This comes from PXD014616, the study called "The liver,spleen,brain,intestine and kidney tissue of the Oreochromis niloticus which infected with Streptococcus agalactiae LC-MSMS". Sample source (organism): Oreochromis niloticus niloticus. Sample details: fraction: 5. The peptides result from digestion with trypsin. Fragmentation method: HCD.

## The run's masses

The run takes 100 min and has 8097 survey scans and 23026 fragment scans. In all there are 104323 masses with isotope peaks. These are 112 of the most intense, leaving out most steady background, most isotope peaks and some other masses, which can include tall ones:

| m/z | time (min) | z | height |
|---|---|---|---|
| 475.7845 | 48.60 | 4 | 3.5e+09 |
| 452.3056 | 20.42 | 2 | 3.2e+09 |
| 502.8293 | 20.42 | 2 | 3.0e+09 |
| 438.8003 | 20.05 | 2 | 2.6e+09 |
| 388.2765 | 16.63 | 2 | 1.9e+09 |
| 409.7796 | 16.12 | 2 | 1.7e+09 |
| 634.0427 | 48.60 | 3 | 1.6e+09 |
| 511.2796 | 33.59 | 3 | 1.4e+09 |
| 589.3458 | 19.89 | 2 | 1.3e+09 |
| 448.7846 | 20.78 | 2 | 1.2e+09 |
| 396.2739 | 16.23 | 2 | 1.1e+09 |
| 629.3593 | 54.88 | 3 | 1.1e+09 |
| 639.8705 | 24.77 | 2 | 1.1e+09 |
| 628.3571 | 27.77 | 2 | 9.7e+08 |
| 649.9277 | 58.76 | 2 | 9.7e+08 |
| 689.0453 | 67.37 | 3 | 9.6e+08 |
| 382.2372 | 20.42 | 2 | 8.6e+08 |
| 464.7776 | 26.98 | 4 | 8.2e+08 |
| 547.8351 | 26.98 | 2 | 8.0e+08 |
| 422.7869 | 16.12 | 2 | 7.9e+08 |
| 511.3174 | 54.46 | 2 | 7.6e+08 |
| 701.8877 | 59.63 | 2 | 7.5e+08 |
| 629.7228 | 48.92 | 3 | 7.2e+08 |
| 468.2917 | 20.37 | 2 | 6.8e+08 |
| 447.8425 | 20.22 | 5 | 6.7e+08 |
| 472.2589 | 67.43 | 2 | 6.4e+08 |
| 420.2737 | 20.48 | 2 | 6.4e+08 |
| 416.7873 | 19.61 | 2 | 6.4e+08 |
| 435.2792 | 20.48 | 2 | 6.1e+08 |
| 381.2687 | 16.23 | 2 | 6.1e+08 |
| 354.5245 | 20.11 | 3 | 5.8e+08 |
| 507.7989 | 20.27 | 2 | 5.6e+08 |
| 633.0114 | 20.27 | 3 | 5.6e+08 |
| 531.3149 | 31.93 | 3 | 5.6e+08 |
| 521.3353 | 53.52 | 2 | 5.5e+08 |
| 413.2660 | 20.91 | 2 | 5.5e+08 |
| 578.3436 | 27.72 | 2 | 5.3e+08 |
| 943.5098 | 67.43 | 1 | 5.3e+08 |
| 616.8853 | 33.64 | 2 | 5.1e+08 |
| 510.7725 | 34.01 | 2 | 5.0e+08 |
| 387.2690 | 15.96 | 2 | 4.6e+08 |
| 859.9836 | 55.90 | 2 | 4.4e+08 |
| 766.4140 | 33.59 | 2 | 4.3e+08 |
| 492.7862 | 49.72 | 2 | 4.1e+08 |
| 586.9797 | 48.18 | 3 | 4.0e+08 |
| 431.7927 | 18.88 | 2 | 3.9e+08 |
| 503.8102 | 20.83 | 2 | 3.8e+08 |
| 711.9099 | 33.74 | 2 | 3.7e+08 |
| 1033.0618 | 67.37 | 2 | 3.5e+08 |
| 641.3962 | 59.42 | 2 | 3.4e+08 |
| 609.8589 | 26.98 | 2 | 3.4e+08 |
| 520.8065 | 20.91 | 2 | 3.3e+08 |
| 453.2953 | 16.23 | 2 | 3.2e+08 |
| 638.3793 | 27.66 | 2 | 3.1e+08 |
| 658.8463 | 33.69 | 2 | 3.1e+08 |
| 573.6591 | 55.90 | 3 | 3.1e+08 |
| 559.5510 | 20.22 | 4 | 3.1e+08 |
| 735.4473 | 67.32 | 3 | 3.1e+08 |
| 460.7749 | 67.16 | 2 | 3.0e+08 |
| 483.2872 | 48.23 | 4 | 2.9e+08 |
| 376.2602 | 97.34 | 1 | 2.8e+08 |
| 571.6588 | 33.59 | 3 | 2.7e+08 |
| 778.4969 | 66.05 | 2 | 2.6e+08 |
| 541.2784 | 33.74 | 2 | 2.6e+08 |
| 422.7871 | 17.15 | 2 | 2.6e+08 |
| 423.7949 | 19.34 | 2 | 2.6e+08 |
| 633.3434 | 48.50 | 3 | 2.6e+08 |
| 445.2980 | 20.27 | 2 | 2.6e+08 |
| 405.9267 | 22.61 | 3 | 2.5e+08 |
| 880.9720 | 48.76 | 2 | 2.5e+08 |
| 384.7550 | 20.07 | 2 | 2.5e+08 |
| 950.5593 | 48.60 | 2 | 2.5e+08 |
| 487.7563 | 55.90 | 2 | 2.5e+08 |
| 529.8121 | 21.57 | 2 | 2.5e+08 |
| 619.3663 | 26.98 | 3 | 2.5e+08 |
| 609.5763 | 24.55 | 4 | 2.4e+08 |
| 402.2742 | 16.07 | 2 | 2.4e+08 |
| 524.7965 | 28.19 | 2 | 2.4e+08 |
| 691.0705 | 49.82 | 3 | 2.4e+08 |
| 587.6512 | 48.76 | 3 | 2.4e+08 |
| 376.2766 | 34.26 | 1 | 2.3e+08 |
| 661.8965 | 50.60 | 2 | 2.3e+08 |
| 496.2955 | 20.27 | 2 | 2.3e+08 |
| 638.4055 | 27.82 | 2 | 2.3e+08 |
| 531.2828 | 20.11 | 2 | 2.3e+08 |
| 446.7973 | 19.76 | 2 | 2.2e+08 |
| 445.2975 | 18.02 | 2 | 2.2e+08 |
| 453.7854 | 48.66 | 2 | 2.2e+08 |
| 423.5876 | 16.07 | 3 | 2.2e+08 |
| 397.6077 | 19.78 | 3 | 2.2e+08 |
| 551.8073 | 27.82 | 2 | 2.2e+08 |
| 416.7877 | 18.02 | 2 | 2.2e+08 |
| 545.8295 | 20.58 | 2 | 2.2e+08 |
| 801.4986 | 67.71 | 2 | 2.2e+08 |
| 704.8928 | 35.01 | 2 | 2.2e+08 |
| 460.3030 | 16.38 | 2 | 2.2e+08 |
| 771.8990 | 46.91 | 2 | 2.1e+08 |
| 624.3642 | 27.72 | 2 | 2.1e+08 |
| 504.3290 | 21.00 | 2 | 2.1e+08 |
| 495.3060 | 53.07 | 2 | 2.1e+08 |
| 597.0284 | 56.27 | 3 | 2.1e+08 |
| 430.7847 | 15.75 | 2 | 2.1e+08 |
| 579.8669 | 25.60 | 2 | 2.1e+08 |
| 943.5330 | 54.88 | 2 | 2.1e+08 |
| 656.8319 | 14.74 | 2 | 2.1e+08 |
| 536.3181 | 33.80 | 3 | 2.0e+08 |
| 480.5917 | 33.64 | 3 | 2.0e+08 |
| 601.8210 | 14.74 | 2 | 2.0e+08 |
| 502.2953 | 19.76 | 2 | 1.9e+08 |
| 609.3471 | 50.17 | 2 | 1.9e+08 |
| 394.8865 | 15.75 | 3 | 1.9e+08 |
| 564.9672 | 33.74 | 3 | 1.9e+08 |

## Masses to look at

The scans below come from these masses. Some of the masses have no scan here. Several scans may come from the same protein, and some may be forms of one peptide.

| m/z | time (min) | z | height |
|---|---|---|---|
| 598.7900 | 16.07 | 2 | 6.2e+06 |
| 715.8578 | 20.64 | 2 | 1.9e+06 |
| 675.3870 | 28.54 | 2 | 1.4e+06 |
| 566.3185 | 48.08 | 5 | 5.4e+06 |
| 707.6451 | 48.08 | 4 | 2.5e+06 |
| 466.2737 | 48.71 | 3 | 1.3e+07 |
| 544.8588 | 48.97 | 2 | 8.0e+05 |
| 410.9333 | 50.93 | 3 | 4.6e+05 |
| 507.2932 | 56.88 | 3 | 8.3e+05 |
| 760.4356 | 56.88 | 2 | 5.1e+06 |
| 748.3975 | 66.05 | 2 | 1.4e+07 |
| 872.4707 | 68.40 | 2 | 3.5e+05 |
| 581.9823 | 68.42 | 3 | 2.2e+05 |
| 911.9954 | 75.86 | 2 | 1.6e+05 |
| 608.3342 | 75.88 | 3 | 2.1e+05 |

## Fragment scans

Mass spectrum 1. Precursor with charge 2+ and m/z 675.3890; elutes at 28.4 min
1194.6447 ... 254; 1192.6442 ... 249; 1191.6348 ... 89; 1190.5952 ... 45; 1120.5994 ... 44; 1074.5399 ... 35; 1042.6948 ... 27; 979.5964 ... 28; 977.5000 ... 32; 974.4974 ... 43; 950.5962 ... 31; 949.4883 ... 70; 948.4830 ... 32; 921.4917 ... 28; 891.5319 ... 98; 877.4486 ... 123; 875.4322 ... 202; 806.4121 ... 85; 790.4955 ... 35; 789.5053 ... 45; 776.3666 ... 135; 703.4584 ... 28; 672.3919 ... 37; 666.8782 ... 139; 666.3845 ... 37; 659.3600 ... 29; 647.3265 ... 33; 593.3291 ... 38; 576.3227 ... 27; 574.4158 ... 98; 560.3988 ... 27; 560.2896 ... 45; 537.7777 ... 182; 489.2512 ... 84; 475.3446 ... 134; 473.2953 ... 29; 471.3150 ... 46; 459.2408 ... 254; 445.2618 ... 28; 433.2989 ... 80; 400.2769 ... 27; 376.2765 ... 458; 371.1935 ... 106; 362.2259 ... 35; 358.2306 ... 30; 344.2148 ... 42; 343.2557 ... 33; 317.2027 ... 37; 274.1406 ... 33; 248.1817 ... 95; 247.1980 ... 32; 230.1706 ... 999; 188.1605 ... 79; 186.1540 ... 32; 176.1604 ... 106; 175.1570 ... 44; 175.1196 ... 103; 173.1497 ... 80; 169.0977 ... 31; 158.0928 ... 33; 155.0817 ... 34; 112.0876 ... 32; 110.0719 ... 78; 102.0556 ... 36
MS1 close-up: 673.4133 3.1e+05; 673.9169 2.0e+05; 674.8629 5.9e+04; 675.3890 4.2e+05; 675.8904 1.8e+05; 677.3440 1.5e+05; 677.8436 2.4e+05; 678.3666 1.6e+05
Peptide call: (+229.16)-NDTSEVVK(+229.16) (0.99)
Fragment ions: immonium E at 102.06 | cleaved tag at 230.17 | b1 at 344.21 | y1 at 376.28 | b2 at 459.24 | y2 at 475.34 | b3 at 560.29 | y3 at 574.42 | b4 at 647.33 | precursor-H2O²⁺ at 666.38 | precursor-NH3²⁺ at 666.88 | y4 at 703.46 | b5 at 776.37 | y5 at 790.50 | b6 at 875.43 | y6 at 891.53 | b7 at 974.50

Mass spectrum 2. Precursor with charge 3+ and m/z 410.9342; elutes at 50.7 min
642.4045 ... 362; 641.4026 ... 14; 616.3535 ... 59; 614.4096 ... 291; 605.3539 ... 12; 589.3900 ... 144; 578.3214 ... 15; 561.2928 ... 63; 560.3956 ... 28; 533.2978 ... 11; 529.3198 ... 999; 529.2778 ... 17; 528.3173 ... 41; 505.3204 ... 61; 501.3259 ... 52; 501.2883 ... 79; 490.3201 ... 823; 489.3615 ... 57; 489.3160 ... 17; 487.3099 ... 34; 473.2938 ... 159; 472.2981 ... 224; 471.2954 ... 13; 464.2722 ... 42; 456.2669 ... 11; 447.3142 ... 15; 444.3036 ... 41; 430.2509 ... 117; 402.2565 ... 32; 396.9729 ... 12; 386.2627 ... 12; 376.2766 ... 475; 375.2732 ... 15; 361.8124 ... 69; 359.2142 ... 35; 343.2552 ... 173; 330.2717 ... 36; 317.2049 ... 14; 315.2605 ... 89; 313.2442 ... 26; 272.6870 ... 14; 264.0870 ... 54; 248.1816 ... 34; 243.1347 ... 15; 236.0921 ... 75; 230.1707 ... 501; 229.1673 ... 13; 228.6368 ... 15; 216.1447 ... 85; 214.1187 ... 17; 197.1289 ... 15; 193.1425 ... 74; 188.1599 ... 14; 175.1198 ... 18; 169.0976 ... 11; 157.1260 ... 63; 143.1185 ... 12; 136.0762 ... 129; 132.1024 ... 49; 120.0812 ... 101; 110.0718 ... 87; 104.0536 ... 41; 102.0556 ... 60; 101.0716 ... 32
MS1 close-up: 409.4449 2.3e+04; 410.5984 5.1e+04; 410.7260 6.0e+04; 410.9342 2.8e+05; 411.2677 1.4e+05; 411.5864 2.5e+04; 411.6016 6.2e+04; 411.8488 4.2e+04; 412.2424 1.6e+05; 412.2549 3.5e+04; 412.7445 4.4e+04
Peptide call: no confident match

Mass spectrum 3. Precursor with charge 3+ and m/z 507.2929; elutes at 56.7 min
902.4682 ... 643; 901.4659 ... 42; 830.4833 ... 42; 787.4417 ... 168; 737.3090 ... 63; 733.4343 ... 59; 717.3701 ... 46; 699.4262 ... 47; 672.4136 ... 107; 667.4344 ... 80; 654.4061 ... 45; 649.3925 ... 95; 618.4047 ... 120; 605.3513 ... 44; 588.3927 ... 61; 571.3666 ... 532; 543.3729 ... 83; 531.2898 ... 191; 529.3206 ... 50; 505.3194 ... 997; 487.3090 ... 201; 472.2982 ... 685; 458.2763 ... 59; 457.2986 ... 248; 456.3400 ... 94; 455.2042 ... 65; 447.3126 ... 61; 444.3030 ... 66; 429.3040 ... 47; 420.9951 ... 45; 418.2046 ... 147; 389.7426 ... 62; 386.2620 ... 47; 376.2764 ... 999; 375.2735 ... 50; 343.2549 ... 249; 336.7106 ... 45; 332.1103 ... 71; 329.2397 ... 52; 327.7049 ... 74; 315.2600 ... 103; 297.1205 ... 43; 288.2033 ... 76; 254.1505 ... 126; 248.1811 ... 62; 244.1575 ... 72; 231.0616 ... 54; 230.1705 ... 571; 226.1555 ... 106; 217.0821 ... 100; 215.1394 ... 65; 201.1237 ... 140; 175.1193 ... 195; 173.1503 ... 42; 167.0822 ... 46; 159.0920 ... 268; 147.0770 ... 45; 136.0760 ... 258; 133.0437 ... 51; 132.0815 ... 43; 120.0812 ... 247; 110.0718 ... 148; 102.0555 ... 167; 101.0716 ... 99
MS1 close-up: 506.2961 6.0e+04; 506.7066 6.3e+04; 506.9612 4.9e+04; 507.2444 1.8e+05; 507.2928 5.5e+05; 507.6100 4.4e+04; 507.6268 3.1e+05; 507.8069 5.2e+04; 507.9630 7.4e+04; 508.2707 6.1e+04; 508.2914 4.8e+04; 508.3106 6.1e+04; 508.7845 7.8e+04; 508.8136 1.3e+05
Peptide call: (+229.16)-LEVTDDLEK(+229.16) (0.99)
Fragment ions: immonium E at 102.06 | internal VT at 201.12 | internal TD at 217.08 | cleaved tag at 230.17 | internal DD at 231.06 | y2-H2O²⁺ at 244.16 | a1 at 315.26 | internal TDD at 332.11 | b1 at 343.25 | y1 at 376.28 | a2 at 444.30 | b2 at 472.30 | y2-H2O at 487.31 | y2 at 505.32 | a3 at 543.37 | b3 at 571.37 | y3 at 618.40 | b4-H2O at 654.41 | b4 at 672.41 | y4 at 733.43 | b5 at 787.44 | b6 at 902.47

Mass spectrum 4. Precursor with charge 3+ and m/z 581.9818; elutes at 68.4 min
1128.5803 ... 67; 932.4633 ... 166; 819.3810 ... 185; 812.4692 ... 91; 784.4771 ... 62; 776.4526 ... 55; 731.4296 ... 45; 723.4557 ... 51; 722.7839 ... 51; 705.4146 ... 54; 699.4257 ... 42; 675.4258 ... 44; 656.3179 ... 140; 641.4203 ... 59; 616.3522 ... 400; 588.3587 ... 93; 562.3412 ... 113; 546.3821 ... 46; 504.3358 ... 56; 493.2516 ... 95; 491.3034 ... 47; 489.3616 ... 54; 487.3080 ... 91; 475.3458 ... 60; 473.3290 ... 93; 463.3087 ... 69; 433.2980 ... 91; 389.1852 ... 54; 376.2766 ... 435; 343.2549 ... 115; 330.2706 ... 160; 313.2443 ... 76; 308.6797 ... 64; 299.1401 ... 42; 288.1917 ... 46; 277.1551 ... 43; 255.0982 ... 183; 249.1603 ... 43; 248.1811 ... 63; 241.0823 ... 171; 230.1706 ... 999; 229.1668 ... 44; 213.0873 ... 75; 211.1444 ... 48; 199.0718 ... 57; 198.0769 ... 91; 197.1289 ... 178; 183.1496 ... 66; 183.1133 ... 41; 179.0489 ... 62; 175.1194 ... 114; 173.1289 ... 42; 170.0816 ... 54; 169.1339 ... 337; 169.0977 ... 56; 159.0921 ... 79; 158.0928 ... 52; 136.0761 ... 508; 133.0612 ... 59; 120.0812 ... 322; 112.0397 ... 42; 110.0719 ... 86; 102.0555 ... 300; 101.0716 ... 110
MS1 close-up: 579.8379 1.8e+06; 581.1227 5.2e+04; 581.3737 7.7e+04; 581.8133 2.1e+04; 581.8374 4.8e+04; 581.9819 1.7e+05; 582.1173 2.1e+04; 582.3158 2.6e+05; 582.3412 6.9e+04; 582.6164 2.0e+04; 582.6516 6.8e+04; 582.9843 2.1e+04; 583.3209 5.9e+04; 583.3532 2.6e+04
Peptide call: (+42.01)-SEK(+229.16)PVLYYFNGR (0.99)
Fragment ions: a1 at 102.06 | immonium F at 120.08 | immonium Y at 136.08 | y1-NH3 at 158.09 | y1 at 175.12 | cleaved tag at 230.17 | b2-H2O at 241.08 | b3²⁺ at 308.68 | y4 at 493.25 | a3 at 588.36 | b3 at 616.35 | y5 at 656.32 | a5 at 784.48 | b5 at 812.47 | y6 at 819.38 | y7 at 932.46 | y9 at 1128.58

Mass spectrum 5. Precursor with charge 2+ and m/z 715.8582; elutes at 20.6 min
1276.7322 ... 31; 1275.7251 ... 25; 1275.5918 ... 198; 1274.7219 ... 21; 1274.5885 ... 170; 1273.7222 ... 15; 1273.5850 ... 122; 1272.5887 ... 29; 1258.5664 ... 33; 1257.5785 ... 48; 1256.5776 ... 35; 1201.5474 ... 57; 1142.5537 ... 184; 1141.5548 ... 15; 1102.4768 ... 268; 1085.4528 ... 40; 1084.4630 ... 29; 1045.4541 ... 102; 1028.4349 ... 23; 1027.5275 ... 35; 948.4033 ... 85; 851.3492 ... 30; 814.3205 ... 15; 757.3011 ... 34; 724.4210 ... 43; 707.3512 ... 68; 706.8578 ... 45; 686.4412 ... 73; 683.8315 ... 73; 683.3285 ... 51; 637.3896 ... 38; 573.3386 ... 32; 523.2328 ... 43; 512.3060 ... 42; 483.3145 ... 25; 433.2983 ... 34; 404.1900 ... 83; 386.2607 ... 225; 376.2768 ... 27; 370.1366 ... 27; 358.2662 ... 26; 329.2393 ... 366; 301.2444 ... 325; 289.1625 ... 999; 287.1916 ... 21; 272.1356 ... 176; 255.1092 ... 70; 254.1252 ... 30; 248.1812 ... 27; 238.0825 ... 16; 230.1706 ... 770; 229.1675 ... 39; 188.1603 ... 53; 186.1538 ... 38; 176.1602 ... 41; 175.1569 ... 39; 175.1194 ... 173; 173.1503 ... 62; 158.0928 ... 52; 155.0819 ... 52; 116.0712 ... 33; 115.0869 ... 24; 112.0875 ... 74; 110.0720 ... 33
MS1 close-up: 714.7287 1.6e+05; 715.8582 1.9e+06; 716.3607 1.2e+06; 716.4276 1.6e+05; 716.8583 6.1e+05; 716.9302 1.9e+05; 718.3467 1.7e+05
Peptide call: (+229.16)-VGPPGSSSEDNR (0.99)
Fragment ions: immonium R-NH3 at 112.09 | internal GP at 155.08 | y1-NH3 at 158.09 | y1 at 175.12 | cleaved tag at 230.17 | y2-NH3 at 272.14 | y2 at 289.16 | a1 at 301.24 | b1 at 329.24 | a2 at 358.27 | b2 at 386.26 | y3 at 404.19 | b3 at 483.31 | y10²⁺ at 523.23 | b5 at 637.39 | precursor-H2O²⁺ at 706.86 | precursor-NH3²⁺ at 707.35 | b6 at 724.42 | y8 at 851.35 | y9 at 948.40 | b9 at 1027.53 | y10-NH3 at 1028.43 | y10 at 1045.45 | y11-H2O at 1084.46 | y11-NH3 at 1085.45 | y11 at 1102.48 | b10 at 1142.55

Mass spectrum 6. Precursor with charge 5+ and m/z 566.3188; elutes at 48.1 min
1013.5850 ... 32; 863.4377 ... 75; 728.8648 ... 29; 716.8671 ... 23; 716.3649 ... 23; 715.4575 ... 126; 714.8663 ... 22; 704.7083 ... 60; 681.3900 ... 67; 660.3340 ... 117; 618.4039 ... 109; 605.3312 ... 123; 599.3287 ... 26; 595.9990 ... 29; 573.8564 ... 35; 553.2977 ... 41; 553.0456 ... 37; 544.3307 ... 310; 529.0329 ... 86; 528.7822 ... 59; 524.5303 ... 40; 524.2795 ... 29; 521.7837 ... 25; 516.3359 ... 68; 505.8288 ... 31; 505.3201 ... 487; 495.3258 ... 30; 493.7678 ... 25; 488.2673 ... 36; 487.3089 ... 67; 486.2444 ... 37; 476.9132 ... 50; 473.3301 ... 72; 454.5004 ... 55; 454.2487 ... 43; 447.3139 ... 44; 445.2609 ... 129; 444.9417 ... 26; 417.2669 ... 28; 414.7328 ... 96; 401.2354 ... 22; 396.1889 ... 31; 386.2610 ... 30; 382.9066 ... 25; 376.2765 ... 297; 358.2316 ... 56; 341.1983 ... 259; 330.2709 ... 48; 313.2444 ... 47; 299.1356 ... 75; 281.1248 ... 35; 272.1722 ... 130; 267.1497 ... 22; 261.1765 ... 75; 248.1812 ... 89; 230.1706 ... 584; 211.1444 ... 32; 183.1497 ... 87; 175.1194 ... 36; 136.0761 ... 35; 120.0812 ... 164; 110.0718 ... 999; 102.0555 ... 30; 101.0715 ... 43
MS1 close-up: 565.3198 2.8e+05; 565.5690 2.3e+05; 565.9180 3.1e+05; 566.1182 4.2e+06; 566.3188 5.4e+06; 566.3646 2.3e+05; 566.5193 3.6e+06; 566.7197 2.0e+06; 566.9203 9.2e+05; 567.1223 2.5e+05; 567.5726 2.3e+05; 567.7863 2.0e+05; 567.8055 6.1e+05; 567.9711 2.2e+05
Peptide call: (+229.16)-GGTVHFFTQDHK(+229.16)PSNPLEK(+229.16) at M+1 (0.99)
Fragment ions: immonium Q at 101.07 | immonium E at 102.06 | immonium H at 110.07 | immonium F at 120.08 | internal PL-CO at 183.15 | internal PL at 211.14 | cleaved tag at 230.17 | internal PSN-H2O at 281.12 | internal PSN at 299.14 | b5²⁺ at 341.20 | y4²⁺ at 358.23 | y1 at 376.28 | internal PSNP at 396.19 | b6²⁺ at 414.73 | a3 at 417.27 | b3 at 445.26 | b11³⁺ at 486.24 | y2-H2O at 487.31 | b7²⁺ at 488.27 | internal HK(+229.16) at 495.33 | y2 at 505.32 | a4 at 516.34 | b4 at 544.33 | b12³⁺ at 605.33 | y3 at 618.40 | b10²⁺ at 660.33 | b5 at 681.39 | b15³⁺ at 704.71 | y4 at 715.46 | b11²⁺ at 728.86 | y7 at 1013.59

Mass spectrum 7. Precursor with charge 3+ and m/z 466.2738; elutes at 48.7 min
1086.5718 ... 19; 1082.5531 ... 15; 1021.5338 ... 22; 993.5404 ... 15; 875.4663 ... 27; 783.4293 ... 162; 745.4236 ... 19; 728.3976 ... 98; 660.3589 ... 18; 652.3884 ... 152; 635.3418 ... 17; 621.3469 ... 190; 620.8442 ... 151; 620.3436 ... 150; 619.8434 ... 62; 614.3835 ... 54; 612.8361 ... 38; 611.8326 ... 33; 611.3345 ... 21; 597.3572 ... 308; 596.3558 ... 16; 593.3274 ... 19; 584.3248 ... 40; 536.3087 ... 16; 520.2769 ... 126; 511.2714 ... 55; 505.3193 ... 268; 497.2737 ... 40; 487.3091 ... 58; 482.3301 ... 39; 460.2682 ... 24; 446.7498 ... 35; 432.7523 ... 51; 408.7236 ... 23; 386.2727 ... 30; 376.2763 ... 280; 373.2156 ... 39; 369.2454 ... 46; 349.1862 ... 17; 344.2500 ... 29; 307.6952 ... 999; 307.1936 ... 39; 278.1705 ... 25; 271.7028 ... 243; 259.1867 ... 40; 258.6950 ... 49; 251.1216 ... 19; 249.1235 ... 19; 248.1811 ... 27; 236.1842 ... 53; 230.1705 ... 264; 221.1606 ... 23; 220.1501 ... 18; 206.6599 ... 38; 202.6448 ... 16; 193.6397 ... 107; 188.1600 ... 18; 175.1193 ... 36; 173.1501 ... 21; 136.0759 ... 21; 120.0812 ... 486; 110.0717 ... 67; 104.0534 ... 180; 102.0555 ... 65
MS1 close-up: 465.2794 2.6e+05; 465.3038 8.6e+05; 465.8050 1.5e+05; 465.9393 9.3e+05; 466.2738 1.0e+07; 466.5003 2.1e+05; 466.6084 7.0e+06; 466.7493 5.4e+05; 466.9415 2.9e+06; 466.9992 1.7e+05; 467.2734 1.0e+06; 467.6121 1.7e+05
Peptide call: (+229.16)-RLDMFEK(+229.16) (0.99)
Fragment ions: immonium E at 102.06 | immonium M at 104.05 | immonium F at 120.08 | b1²⁺ at 193.64 | cleaved tag at 230.17 | b3²⁺ at 307.70 | b4²⁺ at 373.22 | y1 at 376.28 | b1 at 386.27 | b5²⁺ at 446.75 | precursor-H2O³⁺ at 460.27 | b2-NH3 at 482.33 | y2-H2O at 487.31 | y6-H2O²⁺ at 497.27 | y2 at 505.32 | b6²⁺ at 511.27 | b3-NH3 at 597.36 | b3 at 614.38 | y3 at 652.39 | b4-NH3 at 728.40 | b4 at 745.42 | y4 at 783.43 | b5-NH3 at 875.47 | a6 at 993.54 | b6 at 1021.53

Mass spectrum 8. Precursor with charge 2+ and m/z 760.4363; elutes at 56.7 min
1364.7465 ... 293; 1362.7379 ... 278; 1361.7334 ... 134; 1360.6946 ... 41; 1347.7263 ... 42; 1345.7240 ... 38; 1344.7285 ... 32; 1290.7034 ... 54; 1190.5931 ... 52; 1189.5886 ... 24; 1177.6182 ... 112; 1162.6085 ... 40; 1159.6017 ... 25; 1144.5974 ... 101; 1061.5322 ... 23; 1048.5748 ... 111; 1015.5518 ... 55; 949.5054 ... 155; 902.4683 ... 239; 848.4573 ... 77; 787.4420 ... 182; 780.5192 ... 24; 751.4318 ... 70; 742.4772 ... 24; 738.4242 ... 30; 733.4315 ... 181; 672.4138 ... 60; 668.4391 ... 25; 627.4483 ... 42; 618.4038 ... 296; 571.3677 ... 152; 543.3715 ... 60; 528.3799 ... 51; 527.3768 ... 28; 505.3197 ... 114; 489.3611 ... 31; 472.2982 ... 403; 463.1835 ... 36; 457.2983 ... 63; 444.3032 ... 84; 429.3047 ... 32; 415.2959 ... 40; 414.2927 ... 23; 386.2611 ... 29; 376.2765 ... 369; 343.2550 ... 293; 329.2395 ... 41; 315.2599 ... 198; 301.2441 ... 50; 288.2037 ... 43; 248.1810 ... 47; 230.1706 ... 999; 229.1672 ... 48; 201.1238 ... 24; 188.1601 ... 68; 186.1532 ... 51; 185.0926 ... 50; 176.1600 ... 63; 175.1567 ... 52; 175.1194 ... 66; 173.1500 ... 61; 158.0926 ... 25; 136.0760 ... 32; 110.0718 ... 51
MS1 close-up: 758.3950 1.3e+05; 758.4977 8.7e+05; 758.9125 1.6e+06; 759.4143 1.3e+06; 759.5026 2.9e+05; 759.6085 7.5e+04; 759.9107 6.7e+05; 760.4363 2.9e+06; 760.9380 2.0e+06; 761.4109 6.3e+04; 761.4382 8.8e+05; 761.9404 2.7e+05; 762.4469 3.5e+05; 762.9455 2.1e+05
Same neutral mass as scan 3, in a different charge state and at about the same time. The peaks in common include that scan's b3, b4, b5, b6, y1, y2, y3 and y4.
Peptide call: (+229.16)-LEVTDDLEK(+229.16) (0.99)
Fragment ions: internal VT at 201.12 | cleaved tag at 230.17 | a1 at 315.26 | b1 at 343.26 | y1 at 376.28 | a2 at 444.30 | b2 at 472.30 | y2 at 505.32 | a3 at 543.37 | b3 at 571.37 | y3 at 618.40 | b4 at 672.41 | y4 at 733.43 | precursor-H2O²⁺ at 751.43 | b5 at 787.44 | y5 at 848.46 | b6 at 902.47 | y6 at 949.51 | b7 at 1015.55 | y7 at 1048.57 | b8 at 1144.60 | y8-H2O at 1159.60 | y8 at 1177.62

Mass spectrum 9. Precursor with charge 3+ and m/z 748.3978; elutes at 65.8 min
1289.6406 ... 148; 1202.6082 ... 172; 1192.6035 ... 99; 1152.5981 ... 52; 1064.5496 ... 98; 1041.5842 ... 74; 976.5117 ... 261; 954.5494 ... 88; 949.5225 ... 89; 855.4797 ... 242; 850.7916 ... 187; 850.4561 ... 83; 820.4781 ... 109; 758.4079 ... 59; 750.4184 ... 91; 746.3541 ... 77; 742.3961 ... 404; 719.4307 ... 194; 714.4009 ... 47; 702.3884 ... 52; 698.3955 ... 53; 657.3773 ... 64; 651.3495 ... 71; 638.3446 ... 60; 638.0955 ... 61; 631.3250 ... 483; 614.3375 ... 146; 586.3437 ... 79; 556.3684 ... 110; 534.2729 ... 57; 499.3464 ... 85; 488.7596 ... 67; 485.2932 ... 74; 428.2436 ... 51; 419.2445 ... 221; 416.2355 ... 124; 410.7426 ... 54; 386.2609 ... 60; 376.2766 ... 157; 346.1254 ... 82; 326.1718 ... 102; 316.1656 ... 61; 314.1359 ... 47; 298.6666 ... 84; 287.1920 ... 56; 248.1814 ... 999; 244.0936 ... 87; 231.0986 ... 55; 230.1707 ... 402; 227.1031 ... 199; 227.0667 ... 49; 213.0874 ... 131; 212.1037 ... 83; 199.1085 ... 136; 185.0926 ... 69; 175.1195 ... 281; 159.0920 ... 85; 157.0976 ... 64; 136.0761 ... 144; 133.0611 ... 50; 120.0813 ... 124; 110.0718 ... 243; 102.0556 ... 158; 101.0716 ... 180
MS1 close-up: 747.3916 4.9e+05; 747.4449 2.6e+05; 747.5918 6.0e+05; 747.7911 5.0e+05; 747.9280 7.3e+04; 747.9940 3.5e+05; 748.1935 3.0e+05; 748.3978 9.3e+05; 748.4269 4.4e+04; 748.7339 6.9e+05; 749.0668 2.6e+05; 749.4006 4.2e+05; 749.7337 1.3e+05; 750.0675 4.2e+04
Peptide call: (+229.16)-GPTEQLVSPEPEVYAIER (0.99)
Fragment ions: immonium Q at 101.07 | immonium E at 102.06 | immonium Y at 136.08 | y1 at 175.12 | cleaved tag at 230.17 | b1 at 287.19 | internal SPE at 314.14 | internal PEV at 326.17 | b3 at 485.29 | y8²⁺ at 488.76 | a4 at 586.34 | b4 at 614.34 | y5 at 651.35 | a5 at 714.40 | b5 at 742.40 | y6 at 750.42 | b6 at 855.48 | b7 at 954.55 | y8 at 976.51 | b8 at 1041.58 | y10 at 1202.61 | y11 at 1289.64

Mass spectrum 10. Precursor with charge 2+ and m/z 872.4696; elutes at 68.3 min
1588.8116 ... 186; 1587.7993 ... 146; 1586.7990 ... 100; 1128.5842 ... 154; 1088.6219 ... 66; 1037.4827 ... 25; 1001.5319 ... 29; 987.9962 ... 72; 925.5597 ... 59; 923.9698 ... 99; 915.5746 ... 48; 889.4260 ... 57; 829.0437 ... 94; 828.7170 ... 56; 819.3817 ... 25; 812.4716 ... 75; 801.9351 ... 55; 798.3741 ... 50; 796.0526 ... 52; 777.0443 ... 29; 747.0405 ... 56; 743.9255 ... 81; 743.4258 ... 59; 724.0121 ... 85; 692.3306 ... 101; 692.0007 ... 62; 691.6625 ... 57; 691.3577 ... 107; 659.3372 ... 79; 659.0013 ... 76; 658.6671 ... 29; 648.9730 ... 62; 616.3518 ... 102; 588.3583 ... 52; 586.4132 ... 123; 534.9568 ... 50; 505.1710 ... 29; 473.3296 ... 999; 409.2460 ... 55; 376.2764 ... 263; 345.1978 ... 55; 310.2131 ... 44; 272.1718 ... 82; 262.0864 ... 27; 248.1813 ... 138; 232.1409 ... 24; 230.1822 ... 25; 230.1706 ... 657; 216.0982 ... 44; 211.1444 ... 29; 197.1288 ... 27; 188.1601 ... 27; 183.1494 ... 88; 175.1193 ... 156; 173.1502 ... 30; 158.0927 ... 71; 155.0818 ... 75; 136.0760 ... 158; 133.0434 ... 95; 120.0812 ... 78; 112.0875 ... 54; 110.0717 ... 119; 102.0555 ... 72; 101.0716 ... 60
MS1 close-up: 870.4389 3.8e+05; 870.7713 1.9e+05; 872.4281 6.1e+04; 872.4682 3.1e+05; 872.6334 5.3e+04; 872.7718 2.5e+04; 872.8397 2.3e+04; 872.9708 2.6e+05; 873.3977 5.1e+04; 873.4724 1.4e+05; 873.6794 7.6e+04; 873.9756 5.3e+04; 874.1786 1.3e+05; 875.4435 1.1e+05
Same neutral mass as scan 4, in a different charge state and at about the same time. Recurring here: that scan's b3, b5, y1, y6 and y9.
Peptide call: (+42.01)-SEK(+229.16)PVLYYFNGR (0.99)
Fragment ions: a1 at 102.06 | immonium R-NH3 at 112.09 | immonium F at 120.08 | immonium Y at 136.08 | y1-NH3 at 158.09 | y1 at 175.12 | cleaved tag at 230.17 | y2 at 232.14 | internal PVL at 310.21 | a3 at 588.36 | b3 at 616.35 | y10²⁺ at 743.43 | y10²⁺ 13C at 743.93 | b5 at 812.47 | y6 at 819.38 | b6 at 925.56 | b7 at 1088.62 | y9 at 1128.58

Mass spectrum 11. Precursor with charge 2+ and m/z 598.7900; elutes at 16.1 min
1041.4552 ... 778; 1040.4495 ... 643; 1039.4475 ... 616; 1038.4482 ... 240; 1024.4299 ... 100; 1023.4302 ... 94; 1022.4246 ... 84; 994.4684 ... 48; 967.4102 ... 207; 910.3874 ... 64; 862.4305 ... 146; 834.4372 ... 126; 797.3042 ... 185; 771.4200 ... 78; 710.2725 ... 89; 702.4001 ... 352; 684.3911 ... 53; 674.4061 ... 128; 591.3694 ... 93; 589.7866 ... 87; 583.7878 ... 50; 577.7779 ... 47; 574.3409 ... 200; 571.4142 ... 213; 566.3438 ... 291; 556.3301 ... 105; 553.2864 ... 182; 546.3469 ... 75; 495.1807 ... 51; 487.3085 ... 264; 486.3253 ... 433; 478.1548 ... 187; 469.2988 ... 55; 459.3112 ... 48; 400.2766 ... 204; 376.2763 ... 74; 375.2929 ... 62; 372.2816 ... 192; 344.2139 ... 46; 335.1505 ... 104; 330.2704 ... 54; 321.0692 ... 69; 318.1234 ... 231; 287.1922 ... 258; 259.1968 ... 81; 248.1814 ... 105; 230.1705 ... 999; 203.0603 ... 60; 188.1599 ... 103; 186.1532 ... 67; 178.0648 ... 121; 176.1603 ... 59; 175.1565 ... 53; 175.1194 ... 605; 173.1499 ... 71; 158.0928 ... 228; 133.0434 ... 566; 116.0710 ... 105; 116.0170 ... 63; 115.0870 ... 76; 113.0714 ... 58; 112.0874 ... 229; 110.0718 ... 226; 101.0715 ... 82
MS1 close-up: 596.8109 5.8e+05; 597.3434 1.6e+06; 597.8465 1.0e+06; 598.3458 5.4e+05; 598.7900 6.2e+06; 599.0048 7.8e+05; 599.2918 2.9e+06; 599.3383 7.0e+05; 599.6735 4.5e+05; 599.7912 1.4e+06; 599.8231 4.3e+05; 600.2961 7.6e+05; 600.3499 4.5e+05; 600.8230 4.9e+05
Peptide call: (+229.16)-GLSSQC(+57.02)C(+57.02)R (0.99)
Fragment ions: immonium Q at 101.07 | immonium R-NH3 at 112.09 | immonium C(cam) at 133.04 | y1-NH3 at 158.09 | y1 at 175.12 | cleaved tag at 230.17 | a1 at 259.20 | b1 at 287.19 | y2-NH3 at 318.12 | y2 at 335.15 | a2 at 372.28 | b2 at 400.28 | a3 at 459.31 | b3-H2O at 469.30 | y3-NH3 at 478.15 | b3 at 487.31 | y3 at 495.18 | a4 at 546.35 | b4-H2O at 556.33 | b4 at 574.34 | precursor-H2O²⁺ at 589.79 | a5 at 674.41 | b5-H2O at 684.39 | b5 at 702.40 | y5 at 710.27 | y6 at 797.30 | a6 at 834.44 | b6 at 862.43 | y7 at 910.39

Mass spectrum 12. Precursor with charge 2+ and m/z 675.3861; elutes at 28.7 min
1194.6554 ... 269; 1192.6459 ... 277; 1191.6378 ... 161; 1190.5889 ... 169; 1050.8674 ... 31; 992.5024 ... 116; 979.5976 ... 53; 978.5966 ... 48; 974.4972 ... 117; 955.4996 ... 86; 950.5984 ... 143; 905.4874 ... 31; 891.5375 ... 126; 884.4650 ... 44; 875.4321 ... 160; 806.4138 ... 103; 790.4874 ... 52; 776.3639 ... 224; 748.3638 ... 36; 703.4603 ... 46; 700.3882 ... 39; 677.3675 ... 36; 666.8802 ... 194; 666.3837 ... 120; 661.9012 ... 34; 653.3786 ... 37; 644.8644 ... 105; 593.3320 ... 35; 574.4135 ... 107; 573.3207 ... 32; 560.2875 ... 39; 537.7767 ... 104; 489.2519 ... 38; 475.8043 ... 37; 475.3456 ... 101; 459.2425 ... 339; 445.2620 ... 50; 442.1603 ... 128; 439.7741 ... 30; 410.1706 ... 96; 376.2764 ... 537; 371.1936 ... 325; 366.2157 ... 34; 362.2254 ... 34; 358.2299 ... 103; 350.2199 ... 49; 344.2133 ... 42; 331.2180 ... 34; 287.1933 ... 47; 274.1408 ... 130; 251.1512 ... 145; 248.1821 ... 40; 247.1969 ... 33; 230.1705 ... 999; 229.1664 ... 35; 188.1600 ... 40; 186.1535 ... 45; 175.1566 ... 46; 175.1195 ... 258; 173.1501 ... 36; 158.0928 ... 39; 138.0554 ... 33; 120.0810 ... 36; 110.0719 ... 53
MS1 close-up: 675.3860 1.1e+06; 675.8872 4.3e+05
The same precursor as scan 1 and at about the same time. The peaks in common include that scan's b6, b7, y1, y2, y3, y4, y5 and y6.
Peptide call: (+229.16)-NDTSEVVK(+229.16) (0.99)
Fragment ions: cleaved tag at 230.17 | b1 at 344.21 | y1 at 376.28 | b2 at 459.24 | y2 at 475.35 | b3 at 560.29 | y3 at 574.41 | precursor-H2O²⁺ at 666.38 | precursor-NH3²⁺ at 666.88 | y4 at 703.46 | a5 at 748.36 | b5 at 776.36 | y5 at 790.49 | b6 at 875.43 | y6 at 891.54 | b7 at 974.50

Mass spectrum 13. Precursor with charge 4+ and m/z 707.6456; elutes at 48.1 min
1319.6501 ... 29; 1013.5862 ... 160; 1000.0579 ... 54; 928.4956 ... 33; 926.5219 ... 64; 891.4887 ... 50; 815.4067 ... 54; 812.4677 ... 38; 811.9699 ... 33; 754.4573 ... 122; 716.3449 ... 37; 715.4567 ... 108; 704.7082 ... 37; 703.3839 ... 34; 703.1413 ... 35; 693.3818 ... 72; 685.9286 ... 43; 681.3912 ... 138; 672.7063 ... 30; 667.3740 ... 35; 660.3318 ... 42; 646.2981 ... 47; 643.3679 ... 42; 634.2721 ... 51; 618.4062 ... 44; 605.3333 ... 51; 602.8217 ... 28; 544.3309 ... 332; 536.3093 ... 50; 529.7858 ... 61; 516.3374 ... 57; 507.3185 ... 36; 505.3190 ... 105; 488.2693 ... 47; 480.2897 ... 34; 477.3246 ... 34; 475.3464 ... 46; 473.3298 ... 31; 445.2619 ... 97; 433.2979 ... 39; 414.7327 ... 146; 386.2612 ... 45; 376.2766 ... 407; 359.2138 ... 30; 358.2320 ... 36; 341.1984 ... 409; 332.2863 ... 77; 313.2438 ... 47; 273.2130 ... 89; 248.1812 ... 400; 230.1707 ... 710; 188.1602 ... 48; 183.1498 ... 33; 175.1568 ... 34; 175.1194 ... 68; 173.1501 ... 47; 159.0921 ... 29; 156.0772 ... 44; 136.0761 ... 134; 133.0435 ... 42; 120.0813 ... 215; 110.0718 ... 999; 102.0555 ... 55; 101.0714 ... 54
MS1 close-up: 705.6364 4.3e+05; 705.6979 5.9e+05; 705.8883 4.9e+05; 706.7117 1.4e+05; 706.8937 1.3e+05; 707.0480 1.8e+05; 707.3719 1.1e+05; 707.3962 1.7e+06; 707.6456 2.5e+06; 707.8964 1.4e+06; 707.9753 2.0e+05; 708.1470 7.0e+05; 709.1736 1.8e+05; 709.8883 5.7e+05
Peptide call: (+229.16)-GGTVHFFTQDHK(+229.16)PSNPLEK(+229.16) at M+1 (0.99)
Fragment ions: immonium Q at 101.07 | immonium E at 102.06 | immonium H at 110.07 | immonium F at 120.08 | cleaved tag at 230.17 | b5²⁺ at 341.20 | y4²⁺ at 358.23 | y1 at 376.28 | b6²⁺ at 414.73 | b3 at 445.26 | b7²⁺ at 488.27 | y2 at 505.32 | a4 at 516.34 | b8-H2O²⁺ at 529.79 | b4 at 544.33 | b9²⁺ at 602.82 | b12³⁺ at 605.33 | y3 at 618.41 | b10²⁺ at 660.33 | b5 at 681.39 | y8²⁺ at 685.93 | precursor-NH3⁴⁺ at 703.14 | b15³⁺ at 704.71 | y4 at 715.46 | y9²⁺ at 754.46 | y10²⁺ at 811.97 | y5-NH3 at 812.47 | y12²⁺ at 926.52 | y13²⁺ at 1000.06 | y7 at 1013.59

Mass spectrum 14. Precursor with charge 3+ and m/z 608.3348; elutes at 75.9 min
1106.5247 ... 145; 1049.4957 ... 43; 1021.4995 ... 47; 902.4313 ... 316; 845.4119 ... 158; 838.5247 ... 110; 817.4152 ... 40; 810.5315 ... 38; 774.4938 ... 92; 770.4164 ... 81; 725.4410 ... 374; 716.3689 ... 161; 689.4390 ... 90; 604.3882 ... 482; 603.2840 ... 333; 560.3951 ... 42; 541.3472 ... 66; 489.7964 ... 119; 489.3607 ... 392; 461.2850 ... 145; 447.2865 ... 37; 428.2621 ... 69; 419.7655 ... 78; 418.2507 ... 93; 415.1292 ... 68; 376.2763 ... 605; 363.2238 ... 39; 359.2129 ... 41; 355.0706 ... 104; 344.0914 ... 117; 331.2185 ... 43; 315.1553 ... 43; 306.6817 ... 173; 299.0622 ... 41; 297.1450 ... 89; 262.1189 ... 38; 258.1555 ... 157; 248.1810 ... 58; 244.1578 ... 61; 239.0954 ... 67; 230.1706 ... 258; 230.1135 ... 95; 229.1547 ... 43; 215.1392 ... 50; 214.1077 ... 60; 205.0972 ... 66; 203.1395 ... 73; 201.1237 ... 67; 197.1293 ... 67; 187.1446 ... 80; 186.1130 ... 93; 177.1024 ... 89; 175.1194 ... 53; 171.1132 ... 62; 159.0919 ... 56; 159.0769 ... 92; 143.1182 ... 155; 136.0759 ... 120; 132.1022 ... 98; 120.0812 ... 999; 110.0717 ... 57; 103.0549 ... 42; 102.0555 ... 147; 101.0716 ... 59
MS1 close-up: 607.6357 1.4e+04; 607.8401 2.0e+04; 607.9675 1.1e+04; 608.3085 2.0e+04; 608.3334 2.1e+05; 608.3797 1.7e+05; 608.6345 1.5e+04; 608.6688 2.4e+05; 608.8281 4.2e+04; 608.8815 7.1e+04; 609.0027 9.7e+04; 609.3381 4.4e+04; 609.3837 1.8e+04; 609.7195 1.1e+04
Peptide call: (+229.16)-EEDLEGFGIDIK(+229.16) (0.99)
Fragment ions: immonium E at 102.06 | immonium F at 120.08 | internal GI-CO at 143.12 | internal GI at 171.11 | internal GF-CO at 177.10 | internal GF at 205.10 | cleaved tag at 230.17 | internal GFG at 262.12 | a1 at 331.22 | b1 at 359.21 | y1 at 376.28 | y6²⁺ at 461.29 | y2 at 489.36 | y7²⁺ at 489.80 | b3 at 603.28 | y3 at 604.39 | b4 at 716.37 | y5 at 774.49 | a5 at 817.42 | b5 at 845.41 | b6 at 902.43 | a7 at 1021.50 | b7 at 1049.50 | b8 at 1106.52

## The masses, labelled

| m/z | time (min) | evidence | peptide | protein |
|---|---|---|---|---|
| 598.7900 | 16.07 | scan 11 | (+229.16)-GLSSQC(+57.02)C(+57.02)R | Protein NLRC3 (A0A669DXN6) |
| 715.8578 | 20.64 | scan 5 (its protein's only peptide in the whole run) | (+229.16)-VGPPGSSSEDNR | SLC6A2 (rests on one peptide) |
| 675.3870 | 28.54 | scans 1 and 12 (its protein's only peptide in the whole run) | (+229.16)-NDTSEVVK(+229.16) | UHRF2 (rests on one peptide) |
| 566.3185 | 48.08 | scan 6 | (+229.16)-GGTVHFFTQDHK(+229.16)PSNPLEK(+229.16) at M+1 | PPM1A |
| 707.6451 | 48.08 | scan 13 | (+229.16)-GGTVHFFTQDHK(+229.16)PSNPLEK(+229.16) at M+1 | PPM1A |
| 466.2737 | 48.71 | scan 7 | (+229.16)-RLDMFEK(+229.16) | PSMD1 |
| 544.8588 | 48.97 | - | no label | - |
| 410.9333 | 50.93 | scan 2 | no label | - |
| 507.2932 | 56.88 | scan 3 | (+229.16)-LEVTDDLEK(+229.16) | PPM1A |
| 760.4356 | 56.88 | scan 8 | (+229.16)-LEVTDDLEK(+229.16) | PPM1A |
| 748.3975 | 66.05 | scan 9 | (+229.16)-GPTEQLVSPEPEVYAIER | PPM1A |
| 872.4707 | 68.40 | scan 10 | (+42.01)-SEK(+229.16)PVLYYFNGR | gstA |
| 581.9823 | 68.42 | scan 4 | (+42.01)-SEK(+229.16)PVLYYFNGR | gstA |
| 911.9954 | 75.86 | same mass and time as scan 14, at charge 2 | (+229.16)-EEDLEGFGIDIK(+229.16) | Protein NLRC3 (A0A669DXN6) |
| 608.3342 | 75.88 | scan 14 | (+229.16)-EEDLEGFGIDIK(+229.16) | Protein NLRC3 (A0A669DXN6) |

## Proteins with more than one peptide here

- Scans 3, 6, 8, 9 and 13: 3 peptides of Protein phosphatase 1A (PPM1A, I3KW50). These scans cover residues 155-173, 210-227 and 259-267 of its 384 residues.
- Scans 11 and 14: 2 peptides of Protein NLRC3 (LOC106096454, A0A669DXN6). These scans cover residues 592-603 and 868-875 of its 1130 residues.